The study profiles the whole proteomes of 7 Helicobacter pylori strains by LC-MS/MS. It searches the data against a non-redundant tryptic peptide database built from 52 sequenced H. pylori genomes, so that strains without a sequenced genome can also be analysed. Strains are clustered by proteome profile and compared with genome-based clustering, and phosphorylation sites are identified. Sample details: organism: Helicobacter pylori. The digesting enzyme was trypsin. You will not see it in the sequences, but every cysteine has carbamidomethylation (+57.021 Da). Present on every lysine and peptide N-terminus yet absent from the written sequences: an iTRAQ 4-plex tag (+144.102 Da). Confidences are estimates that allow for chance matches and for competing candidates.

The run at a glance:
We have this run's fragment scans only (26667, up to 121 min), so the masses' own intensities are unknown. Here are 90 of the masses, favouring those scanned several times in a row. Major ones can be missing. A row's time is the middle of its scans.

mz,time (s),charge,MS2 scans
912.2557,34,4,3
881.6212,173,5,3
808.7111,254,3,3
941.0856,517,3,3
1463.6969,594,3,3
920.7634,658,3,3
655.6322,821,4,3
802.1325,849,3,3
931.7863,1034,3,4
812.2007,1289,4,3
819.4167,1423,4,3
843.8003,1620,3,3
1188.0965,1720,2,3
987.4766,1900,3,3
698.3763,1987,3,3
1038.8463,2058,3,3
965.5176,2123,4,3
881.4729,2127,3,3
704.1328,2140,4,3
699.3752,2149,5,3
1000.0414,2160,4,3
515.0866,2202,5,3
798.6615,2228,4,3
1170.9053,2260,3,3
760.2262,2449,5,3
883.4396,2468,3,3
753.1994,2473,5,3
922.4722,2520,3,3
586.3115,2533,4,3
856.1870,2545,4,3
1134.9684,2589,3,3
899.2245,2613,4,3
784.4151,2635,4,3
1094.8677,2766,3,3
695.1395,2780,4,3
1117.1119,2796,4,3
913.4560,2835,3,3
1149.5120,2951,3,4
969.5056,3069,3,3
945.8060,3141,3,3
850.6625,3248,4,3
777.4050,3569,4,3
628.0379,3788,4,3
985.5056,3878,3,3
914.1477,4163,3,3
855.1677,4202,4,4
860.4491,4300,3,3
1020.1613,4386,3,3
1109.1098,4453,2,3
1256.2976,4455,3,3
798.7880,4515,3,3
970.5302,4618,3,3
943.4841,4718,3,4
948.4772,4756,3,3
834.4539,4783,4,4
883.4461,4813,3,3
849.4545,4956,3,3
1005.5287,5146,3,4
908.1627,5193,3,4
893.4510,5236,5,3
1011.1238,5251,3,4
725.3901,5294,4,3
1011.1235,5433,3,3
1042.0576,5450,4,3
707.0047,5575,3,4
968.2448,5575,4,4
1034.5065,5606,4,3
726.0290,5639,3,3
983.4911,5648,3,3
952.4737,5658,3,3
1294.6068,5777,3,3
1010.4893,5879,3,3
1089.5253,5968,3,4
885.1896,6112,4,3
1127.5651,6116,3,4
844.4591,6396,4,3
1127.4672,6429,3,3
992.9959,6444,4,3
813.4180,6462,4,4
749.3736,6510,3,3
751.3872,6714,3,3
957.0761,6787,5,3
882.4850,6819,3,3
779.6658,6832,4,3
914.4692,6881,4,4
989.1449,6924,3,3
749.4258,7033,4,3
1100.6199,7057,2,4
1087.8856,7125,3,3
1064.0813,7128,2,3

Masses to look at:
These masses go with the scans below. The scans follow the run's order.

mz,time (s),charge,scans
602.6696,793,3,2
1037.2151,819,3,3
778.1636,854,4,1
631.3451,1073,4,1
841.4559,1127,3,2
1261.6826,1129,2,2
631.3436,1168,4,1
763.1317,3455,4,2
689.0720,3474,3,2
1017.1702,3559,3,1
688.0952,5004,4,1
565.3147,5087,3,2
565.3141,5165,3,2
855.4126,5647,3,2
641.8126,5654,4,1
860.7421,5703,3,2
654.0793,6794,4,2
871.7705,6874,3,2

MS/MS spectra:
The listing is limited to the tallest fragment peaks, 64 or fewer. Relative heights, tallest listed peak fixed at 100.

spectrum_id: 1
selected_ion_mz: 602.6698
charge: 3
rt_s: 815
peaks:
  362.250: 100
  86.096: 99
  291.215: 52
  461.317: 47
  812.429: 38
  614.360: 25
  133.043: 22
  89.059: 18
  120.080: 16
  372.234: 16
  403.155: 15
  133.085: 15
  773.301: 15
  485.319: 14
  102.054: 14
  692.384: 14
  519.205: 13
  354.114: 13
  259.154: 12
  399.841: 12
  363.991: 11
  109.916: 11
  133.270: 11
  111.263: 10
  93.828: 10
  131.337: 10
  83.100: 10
Identified fragments: 362.250 y2; 86.096 L/I immonium; 291.215 y1; 461.317 y3; 812.429 b6-H2O; 614.360 b4; 133.043 C(cam) immonium; 372.234 b2; 485.319 b3; 102.054 E immonium; 259.154 b1
Proposed peptide: NILEESLCELVAK, probability 95%

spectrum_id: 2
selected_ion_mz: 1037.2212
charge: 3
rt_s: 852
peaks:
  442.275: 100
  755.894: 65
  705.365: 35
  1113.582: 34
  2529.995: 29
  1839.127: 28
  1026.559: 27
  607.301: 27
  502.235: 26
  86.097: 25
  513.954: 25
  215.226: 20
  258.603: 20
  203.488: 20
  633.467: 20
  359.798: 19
Identified fragments: 442.275 y4; 705.365 b12-H2O^2+; 1113.582 y10; 1026.559 y9; 607.301 b10^2+; 502.235 b4; 86.097 L/I immonium
Proposed peptide: AGNDANRQELLTTLQNLSNDELLPVAR, probability 60%

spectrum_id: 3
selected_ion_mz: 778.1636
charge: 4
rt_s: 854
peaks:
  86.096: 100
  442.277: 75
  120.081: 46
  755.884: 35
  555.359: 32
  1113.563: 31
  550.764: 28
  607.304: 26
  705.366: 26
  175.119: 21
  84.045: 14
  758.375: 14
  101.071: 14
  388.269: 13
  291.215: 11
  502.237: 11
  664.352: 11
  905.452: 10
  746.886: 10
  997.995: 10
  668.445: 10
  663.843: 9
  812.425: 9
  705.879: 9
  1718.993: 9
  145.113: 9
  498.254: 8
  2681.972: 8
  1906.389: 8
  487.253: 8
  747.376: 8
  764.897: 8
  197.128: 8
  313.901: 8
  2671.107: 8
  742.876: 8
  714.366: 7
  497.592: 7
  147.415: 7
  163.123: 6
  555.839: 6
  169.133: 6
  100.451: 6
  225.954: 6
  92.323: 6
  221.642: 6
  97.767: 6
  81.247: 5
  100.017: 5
Identified fragments: 86.096 L/I immonium; 442.277 y4; 755.884 b13-H2O^2+; 555.359 y5; 550.764 b9^2+; 607.304 b10^2+; 705.366 b12-H2O^2+; 175.119 y1; 84.045 E-H2O immonium; 101.071 Q immonium; 502.237 b4; 668.445 y6; 663.843 b11^2+; 812.425 b14-H2O^2+; 764.897 b13^2+; 197.128 internal PV; 714.366 b12^2+; 169.133 internal PV-CO; 221.642 y4^2+
Proposed peptide: AGNDANRQELLTTLQNLSNDELLPVAR, probability 90%

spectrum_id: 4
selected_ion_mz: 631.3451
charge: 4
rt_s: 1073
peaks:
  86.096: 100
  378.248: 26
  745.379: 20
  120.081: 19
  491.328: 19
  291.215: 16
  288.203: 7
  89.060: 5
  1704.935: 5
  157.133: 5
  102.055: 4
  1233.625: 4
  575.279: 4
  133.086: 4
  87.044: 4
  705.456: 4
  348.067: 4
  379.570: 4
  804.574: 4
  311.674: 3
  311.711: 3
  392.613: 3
Identified fragments: 86.096 L/I immonium; 378.248 y2; 745.379 b6; 491.328 y3; 291.215 y1; 102.055 E immonium; 575.279 b4; 705.456 y5
Proposed peptide: EVSDGIIAPGYEEEALTILSK, probability 90%

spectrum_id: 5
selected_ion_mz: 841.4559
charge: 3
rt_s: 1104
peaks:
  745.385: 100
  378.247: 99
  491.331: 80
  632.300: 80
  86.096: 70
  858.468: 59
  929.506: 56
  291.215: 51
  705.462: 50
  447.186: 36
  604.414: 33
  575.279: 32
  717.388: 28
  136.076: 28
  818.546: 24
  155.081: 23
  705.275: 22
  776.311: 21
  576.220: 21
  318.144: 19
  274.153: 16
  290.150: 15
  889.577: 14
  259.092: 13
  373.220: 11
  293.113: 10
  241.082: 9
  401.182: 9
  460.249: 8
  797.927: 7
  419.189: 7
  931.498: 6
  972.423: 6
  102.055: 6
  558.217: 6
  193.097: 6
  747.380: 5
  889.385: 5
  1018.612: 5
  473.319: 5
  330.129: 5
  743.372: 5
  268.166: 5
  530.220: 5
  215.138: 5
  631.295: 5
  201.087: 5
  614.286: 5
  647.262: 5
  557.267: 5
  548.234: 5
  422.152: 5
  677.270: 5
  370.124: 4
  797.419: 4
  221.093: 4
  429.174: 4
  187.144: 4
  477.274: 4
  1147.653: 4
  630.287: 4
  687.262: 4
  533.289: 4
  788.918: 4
Same neutral mass as scan 4, in a different charge state. Shared peaks include that scan's b4, b6, y1, y2, y3 and y5.
Identified fragments: 745.385 b6; 378.247 y2; 491.331 y3; 632.300 b5; 86.096 L/I immonium; 858.468 b7; 929.506 b8; 291.215 y1; 705.462 y5; 447.186 internal PGYE; 604.414 y4; 575.279 b4; 717.388 a6; 136.076 Y immonium; 818.546 y6; 155.081 internal PG; 705.275 internal PGYEEE; 318.144 internal PGY; 274.153 b1; 889.577 y7; 259.092 internal EE; 373.220 b2; 293.113 internal YE; 241.082 internal EE-H2O; 460.249 b3; 102.055 E immonium; 193.097 internal GY-CO; 473.319 y3-H2O; 330.129 internal EEA; 215.138 internal LT; 201.087 internal EA; 614.286 b5-H2O; 557.267 b4-H2O; 422.152 internal YEE; 221.093 internal GY; 187.144 internal LT-CO; 788.918 y13-NH3^2+
Proposed peptide: EVSDGIIAPGYEEEALTILSK, probability 99%

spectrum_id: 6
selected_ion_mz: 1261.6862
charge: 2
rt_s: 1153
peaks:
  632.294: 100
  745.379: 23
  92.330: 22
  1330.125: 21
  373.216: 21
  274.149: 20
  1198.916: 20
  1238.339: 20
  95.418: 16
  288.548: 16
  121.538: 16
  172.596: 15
Same neutral mass as scan 5, in a different charge state. The peaks in common include scan 5's b1, b2, b5 and b6.
Identified fragments: 632.294 b5; 745.379 b6; 373.216 b2; 274.149 b1
Proposed peptide: EVSDGIIAPGYEEEALTILSK, probability 60%

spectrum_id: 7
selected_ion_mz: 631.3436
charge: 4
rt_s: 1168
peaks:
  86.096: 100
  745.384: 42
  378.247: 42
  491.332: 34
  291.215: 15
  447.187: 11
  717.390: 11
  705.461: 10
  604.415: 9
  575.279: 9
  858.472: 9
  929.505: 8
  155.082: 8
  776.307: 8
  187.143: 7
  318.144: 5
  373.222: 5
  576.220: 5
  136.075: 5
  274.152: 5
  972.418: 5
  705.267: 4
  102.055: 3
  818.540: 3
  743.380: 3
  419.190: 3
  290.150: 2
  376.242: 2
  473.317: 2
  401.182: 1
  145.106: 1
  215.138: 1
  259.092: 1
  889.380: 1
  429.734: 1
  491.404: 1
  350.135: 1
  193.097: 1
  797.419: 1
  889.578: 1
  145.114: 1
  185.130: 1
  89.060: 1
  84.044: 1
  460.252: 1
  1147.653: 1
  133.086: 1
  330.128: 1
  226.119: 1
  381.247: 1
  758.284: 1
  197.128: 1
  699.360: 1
Same neutral mass as scan 5, in a different charge state. The peaks in common include that scan's b8, y1, y2, y3, y4, y5, y6 and y7.
Identified fragments: 86.096 L/I immonium; 745.384 b6; 378.247 y2; 491.332 y3; 291.215 y1; 447.187 internal PGYE; 717.390 a6; 705.461 y5; 604.415 y4; 575.279 b4; 858.472 b7; 929.505 b8; 155.082 internal PG; 187.143 internal LT-CO; 318.144 internal PGY; 373.222 b2; 136.075 Y immonium; 274.152 b1; 102.055 E immonium; 818.540 y6; 473.317 y3-H2O; 215.138 internal LT; 259.092 internal EE; 350.135 internal GYE; 797.419 y13^2+; 889.578 y7; 185.130 internal IA; 84.044 E-H2O immonium; 460.252 b3; 330.128 internal EEA; 226.119 internal APG; 197.128 internal LT-H2O
Proposed peptide: EVSDGIIAPGYEEEALTILSK, probability 99%

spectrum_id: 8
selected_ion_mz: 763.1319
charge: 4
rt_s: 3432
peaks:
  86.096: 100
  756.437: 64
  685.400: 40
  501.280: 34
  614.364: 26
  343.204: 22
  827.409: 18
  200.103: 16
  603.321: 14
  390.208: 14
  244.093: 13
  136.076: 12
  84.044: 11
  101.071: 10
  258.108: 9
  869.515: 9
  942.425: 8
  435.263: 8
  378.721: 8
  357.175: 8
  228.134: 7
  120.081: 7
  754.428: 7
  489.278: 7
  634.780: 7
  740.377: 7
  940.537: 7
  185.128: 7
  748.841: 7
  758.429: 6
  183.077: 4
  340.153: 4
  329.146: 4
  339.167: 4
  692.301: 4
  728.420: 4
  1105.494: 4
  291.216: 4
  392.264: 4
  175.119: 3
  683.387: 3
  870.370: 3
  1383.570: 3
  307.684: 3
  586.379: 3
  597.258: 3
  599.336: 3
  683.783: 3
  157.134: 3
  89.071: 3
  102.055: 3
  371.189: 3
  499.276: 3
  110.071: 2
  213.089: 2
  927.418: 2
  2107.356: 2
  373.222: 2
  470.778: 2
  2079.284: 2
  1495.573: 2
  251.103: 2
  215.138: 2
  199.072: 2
Identified fragments: 86.096 L/I immonium; 756.437 b6; 685.400 b5; 501.280 b3; 614.364 b4; 827.409 y7; 200.103 internal AQ; 603.321 y5; 390.208 y3; 244.093 internal NE; 136.076 Y immonium; 84.044 E-H2O immonium; 101.071 Q immonium; 258.108 internal EQ; 869.515 b7; 942.425 y8; 357.175 internal ELN; 228.134 internal LN; 489.278 y4; 634.780 y10^2+; 740.377 y6; 185.128 internal IA; 748.841 y12^2+; 329.146 internal AQE; 339.167 internal ELN-H2O; 692.301 y11^2+; 1105.494 y9; 175.119 y1; 870.370 y14^2+; 1383.570 y11; 683.783 y11-NH3^2+; 157.134 internal IA-CO; 102.055 E immonium; 371.189 internal EQI; 110.071 H immonium; 373.222 b2
Proposed peptide: VEQIAAIAQELNELDYYDSHNVNTR, probability 99%

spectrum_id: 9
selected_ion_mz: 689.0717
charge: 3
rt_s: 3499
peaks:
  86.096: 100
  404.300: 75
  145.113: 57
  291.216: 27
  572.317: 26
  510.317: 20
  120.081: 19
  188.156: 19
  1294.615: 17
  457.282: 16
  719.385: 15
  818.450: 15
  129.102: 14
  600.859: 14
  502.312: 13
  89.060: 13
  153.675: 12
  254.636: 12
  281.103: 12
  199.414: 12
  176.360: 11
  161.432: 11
Identified fragments: 86.096 L/I immonium; 404.300 y2; 291.216 y1; 572.317 b4; 510.317 y6^2+; 120.081 F immonium; 457.282 b3; 719.385 b5; 818.450 b6
Proposed peptide: ALQDFVIDKIDDLK, probability 95%

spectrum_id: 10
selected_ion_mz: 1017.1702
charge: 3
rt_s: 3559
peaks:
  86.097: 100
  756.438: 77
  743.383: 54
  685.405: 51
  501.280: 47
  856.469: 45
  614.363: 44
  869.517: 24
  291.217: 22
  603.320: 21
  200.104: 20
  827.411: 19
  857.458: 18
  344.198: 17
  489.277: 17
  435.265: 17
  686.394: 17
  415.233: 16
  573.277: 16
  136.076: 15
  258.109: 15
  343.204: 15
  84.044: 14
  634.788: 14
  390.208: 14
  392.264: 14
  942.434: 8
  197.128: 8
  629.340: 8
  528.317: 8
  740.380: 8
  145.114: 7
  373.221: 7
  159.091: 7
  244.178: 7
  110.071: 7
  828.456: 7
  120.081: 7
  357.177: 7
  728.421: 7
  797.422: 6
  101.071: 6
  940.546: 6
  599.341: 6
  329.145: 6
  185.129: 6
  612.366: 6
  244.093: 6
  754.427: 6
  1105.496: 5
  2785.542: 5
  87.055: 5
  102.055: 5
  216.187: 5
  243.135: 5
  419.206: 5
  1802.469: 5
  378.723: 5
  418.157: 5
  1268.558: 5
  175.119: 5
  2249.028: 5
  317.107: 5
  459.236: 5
Same neutral mass as scan 8, at another charge, but 2 min later. The peaks in common include scan 8's y3, y4, y5, y6, y7, y8, y9 and y10^2+.
Identified fragments: 86.097 L/I immonium; 756.438 b6; 685.405 b5; 501.280 b3; 614.363 b4; 869.517 b7; 603.320 y5; 200.104 internal AQ; 827.411 y7; 489.277 y4; 136.076 Y immonium; 258.109 internal EQ; 84.044 E-H2O immonium; 634.788 y10^2+; 390.208 y3; 942.434 y8; 740.380 y6; 373.221 b2; 244.178 b1; 110.071 H immonium; 357.177 internal ELN; 101.071 Q immonium; 940.546 b8; 329.145 internal AQE; 185.129 internal IA; 244.093 internal NE; 1105.496 y9; 87.055 N immonium; 102.055 E immonium; 216.187 a1; 243.135 internal EL; 1268.558 y10; 175.119 y1
Proposed peptide: VEQIAAIAQELNELDYYDSHNVNTR, probability 99%

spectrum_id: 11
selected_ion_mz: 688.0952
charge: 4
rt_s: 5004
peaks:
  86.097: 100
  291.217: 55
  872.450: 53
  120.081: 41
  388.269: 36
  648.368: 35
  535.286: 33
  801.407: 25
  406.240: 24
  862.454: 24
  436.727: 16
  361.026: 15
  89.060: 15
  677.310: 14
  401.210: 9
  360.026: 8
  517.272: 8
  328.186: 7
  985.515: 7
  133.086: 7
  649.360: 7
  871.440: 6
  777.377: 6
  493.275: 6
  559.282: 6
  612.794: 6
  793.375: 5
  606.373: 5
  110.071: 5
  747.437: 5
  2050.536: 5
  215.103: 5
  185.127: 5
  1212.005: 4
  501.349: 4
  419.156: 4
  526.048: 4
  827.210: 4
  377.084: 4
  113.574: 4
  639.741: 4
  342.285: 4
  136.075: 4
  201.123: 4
Identified fragments: 86.097 L/I immonium; 291.217 y1; 120.081 F immonium; 388.269 y2; 677.310 b9^2+; 777.377 b11^2+; 612.794 b8^2+; 793.375 b5; 110.071 H immonium; 501.349 y3; 136.075 Y immonium; 201.123 internal LS
Proposed peptide: DQELYFFHELSPGSCFFLPK, probability 85%

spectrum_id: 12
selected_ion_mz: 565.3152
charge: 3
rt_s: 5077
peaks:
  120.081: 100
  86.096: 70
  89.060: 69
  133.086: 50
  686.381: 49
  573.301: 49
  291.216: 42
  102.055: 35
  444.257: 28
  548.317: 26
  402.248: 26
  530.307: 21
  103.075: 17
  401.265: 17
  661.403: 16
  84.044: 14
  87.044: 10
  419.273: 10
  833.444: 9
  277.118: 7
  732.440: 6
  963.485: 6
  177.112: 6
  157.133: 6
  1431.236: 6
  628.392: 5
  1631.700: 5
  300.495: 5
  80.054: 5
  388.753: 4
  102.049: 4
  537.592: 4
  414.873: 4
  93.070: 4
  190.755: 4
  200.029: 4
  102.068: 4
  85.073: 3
Identified fragments: 120.081 F immonium; 86.096 L/I immonium; 686.381 b5; 573.301 b4; 291.216 y1; 102.055 E immonium; 444.257 b3; 548.317 y3; 402.248 y2-NH3; 530.307 y3-H2O; 401.265 y2-H2O; 661.403 y4; 84.044 E-H2O immonium; 419.273 y2; 833.444 b6; 277.118 internal FE; 732.440 y5
Proposed peptide: ALDELFEAIEQK, probability 99%

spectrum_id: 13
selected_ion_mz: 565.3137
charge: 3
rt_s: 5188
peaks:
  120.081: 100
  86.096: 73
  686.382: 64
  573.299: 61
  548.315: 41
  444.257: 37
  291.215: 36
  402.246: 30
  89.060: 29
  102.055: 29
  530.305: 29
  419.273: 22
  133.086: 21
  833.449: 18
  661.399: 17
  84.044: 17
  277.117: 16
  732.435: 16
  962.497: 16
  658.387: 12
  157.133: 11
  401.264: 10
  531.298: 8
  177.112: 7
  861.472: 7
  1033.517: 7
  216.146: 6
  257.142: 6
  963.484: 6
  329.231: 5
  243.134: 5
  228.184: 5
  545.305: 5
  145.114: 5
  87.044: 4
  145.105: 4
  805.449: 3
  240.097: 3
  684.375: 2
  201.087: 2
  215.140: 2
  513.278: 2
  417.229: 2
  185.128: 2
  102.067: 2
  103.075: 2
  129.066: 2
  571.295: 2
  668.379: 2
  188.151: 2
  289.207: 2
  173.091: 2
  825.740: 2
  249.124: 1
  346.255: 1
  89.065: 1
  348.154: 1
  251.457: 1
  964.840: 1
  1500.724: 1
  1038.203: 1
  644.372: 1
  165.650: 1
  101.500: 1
The same precursor as scan 12, but 2 min later. Recurring here: scan 12's b4, b5, b6, y1, y2, y3, y4 and y5.
Identified fragments: 120.081 F immonium; 86.096 L/I immonium; 686.382 b5; 573.299 b4; 548.315 y3; 444.257 b3; 291.215 y1; 402.246 y2-NH3; 102.055 E immonium; 530.305 y3-H2O; 419.273 y2; 833.449 b6; 661.399 y4; 84.044 E-H2O immonium; 277.117 internal FE; 732.435 y5; 962.497 b7; 658.387 a5; 157.133 internal AI-CO; 401.264 y2-H2O; 861.472 y6; 216.146 b1; 329.231 b2; 243.134 internal EL; 545.305 a4; 201.087 internal EA; 215.140 internal EL-CO; 185.128 internal AI; 668.379 b5-H2O; 188.151 a1; 173.091 internal EA-CO; 249.124 internal FE-CO; 348.154 internal FEA; 644.372 y4-NH3
Proposed peptide: ALDELFEAIEQK, probability 99%

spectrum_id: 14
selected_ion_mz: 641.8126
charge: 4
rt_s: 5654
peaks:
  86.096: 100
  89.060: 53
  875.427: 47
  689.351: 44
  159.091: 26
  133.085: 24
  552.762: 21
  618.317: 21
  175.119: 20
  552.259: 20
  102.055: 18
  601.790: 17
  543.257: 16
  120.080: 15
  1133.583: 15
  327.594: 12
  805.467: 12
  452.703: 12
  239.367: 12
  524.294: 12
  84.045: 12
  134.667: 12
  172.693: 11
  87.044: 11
Identified fragments: 86.096 L/I immonium; 875.427 y7; 689.351 y6; 159.091 W immonium; 552.762 b8^2+ 13C; 618.317 y5; 175.119 y1; 552.259 b8^2+; 102.055 E immonium; 601.790 b9^2+; 543.257 b8-H2O^2+; 120.080 F immonium; 524.294 b3; 84.045 E-H2O immonium
Proposed peptide: ELHSEFSEVMNEIWASDQIR, probability 90%

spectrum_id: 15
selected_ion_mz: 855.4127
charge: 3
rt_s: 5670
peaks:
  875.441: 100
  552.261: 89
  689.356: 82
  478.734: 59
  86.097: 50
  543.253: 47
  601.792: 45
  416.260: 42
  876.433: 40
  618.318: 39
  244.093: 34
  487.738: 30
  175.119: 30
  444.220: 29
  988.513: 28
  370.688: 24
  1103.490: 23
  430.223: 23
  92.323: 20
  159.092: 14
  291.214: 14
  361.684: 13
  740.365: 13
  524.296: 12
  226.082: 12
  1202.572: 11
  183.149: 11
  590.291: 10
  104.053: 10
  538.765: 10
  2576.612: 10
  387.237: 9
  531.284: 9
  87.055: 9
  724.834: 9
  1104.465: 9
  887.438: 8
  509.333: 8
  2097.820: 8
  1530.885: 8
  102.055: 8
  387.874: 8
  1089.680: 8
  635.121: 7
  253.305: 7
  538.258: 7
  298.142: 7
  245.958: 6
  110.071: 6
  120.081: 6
Same neutral mass as scan 14, in a different charge state and at about the same time. The peaks in common include scan 14's b3, b8^2+, b9^2+, y1, y5, y6 and y7.
Identified fragments: 875.441 y7; 552.261 b8^2+; 689.356 y6; 478.734 b7-H2O^2+; 86.097 L/I immonium; 543.253 b8-H2O^2+; 601.792 b9^2+; 416.260 y3; 618.318 y5; 244.093 internal NE; 487.738 b7^2+; 175.119 y1; 444.220 b6^2+; 988.513 y8; 370.688 b5^2+; 159.092 W immonium; 361.684 b5-H2O^2+; 740.365 b5; 524.296 b3; 226.082 internal NE-H2O; 1202.572 b9; 104.053 M immonium; 387.237 b2; 531.284 y4; 87.055 N immonium; 887.438 b6; 102.055 E immonium; 110.071 H immonium; 120.081 F immonium
Proposed peptide: ELHSEFSEVMNEIWASDQIR, probability 99%

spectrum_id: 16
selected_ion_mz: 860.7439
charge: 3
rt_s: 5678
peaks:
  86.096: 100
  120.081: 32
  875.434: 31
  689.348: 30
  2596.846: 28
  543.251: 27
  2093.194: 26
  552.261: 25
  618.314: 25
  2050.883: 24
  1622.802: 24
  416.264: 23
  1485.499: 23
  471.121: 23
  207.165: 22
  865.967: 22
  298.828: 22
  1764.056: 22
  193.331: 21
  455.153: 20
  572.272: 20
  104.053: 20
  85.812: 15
Compared with scan 14, the neutral mass is about 15.99 Da heavier. Shared peaks include that scan's b8^2+, y5, y6 and y7.
Identified fragments: 86.096 L/I immonium; 120.081 F immonium; 875.434 y7; 689.348 y6; 543.251 b8-H2O^2+; 552.261 b8^2+; 618.314 y5; 416.264 y3; 104.053 M immonium
Proposed peptide: ELHSEFSEVM(ox)NEIWASDQIR, probability 90%

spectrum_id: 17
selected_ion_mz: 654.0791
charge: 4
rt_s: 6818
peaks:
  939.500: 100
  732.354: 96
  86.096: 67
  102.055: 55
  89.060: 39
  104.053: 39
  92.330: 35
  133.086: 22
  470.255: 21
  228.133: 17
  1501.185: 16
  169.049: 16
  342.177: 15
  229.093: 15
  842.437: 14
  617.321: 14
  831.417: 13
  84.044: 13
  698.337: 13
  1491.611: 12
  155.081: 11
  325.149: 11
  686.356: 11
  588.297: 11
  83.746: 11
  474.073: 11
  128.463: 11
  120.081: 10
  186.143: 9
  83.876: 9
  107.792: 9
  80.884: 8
Identified fragments: 939.500 y9; 732.354 b5; 86.096 L/I immonium; 102.055 E immonium; 104.053 M immonium; 470.255 y9^2+; 228.133 internal LN; 342.177 internal LNN; 229.093 internal NN; 842.437 y8; 617.321 b4; 831.417 b6; 84.044 E-H2O immonium; 155.081 internal PG; 686.356 y6
Proposed peptide: ETIEDVEEMLNNLPGVTSVHSR, probability 90%

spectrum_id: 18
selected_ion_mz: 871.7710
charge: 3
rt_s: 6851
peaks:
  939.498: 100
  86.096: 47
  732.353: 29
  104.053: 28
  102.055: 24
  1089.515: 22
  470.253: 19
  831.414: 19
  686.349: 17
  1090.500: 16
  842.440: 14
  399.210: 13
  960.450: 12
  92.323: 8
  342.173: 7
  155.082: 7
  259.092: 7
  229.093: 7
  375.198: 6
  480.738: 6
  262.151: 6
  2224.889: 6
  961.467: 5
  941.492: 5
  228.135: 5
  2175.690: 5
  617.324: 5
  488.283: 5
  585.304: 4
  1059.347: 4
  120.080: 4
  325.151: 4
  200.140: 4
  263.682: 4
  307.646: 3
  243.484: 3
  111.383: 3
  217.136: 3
The same neutral mass as scan 17, in a different charge state. Shared peaks include scan 17's b4, b5, b6, y6, y8, y9 and y9^2+.
Identified fragments: 939.498 y9; 86.096 L/I immonium; 732.353 b5; 104.053 M immonium; 102.055 E immonium; 1089.515 b8; 470.253 y9^2+; 831.414 b6; 686.349 y6; 842.440 y8; 399.210 y3; 960.450 b7; 342.173 internal LNN; 155.082 internal PG; 259.092 internal EE; 229.093 internal NN; 375.198 b2; 262.151 y2; 941.492 y17^2+; 228.135 internal LN; 617.324 b4; 488.283 b3; 585.304 y5; 200.140 internal LN-CO
Proposed peptide: ETIEDVEEMLNNLPGVTSVHSR, probability 99%

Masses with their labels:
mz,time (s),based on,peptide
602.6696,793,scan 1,NILEESLCELVAK
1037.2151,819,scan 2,AGNDANRQELLTTLQNLSNDELLPVAR (uncertain)
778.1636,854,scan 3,AGNDANRQELLTTLQNLSNDELLPVAR
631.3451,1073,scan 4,EVSDGIIAPGYEEEALTILSK
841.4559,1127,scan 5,EVSDGIIAPGYEEEALTILSK
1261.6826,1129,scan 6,EVSDGIIAPGYEEEALTILSK (uncertain)
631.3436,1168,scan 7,EVSDGIIAPGYEEEALTILSK
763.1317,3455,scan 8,VEQIAAIAQELNELDYYDSHNVNTR
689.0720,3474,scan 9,ALQDFVIDKIDDLK
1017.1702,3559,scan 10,VEQIAAIAQELNELDYYDSHNVNTR
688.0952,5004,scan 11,DQELYFFHELSPGSCFFLPK
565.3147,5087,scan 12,ALDELFEAIEQK
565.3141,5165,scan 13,ALDELFEAIEQK
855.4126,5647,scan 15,ELHSEFSEVMNEIWASDQIR
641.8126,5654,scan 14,ELHSEFSEVMNEIWASDQIR
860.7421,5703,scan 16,ELHSEFSEVM(ox)NEIWASDQIR
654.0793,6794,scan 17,ETIEDVEEMLNNLPGVTSVHSR
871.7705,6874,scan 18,ETIEDVEEMLNNLPGVTSVHSR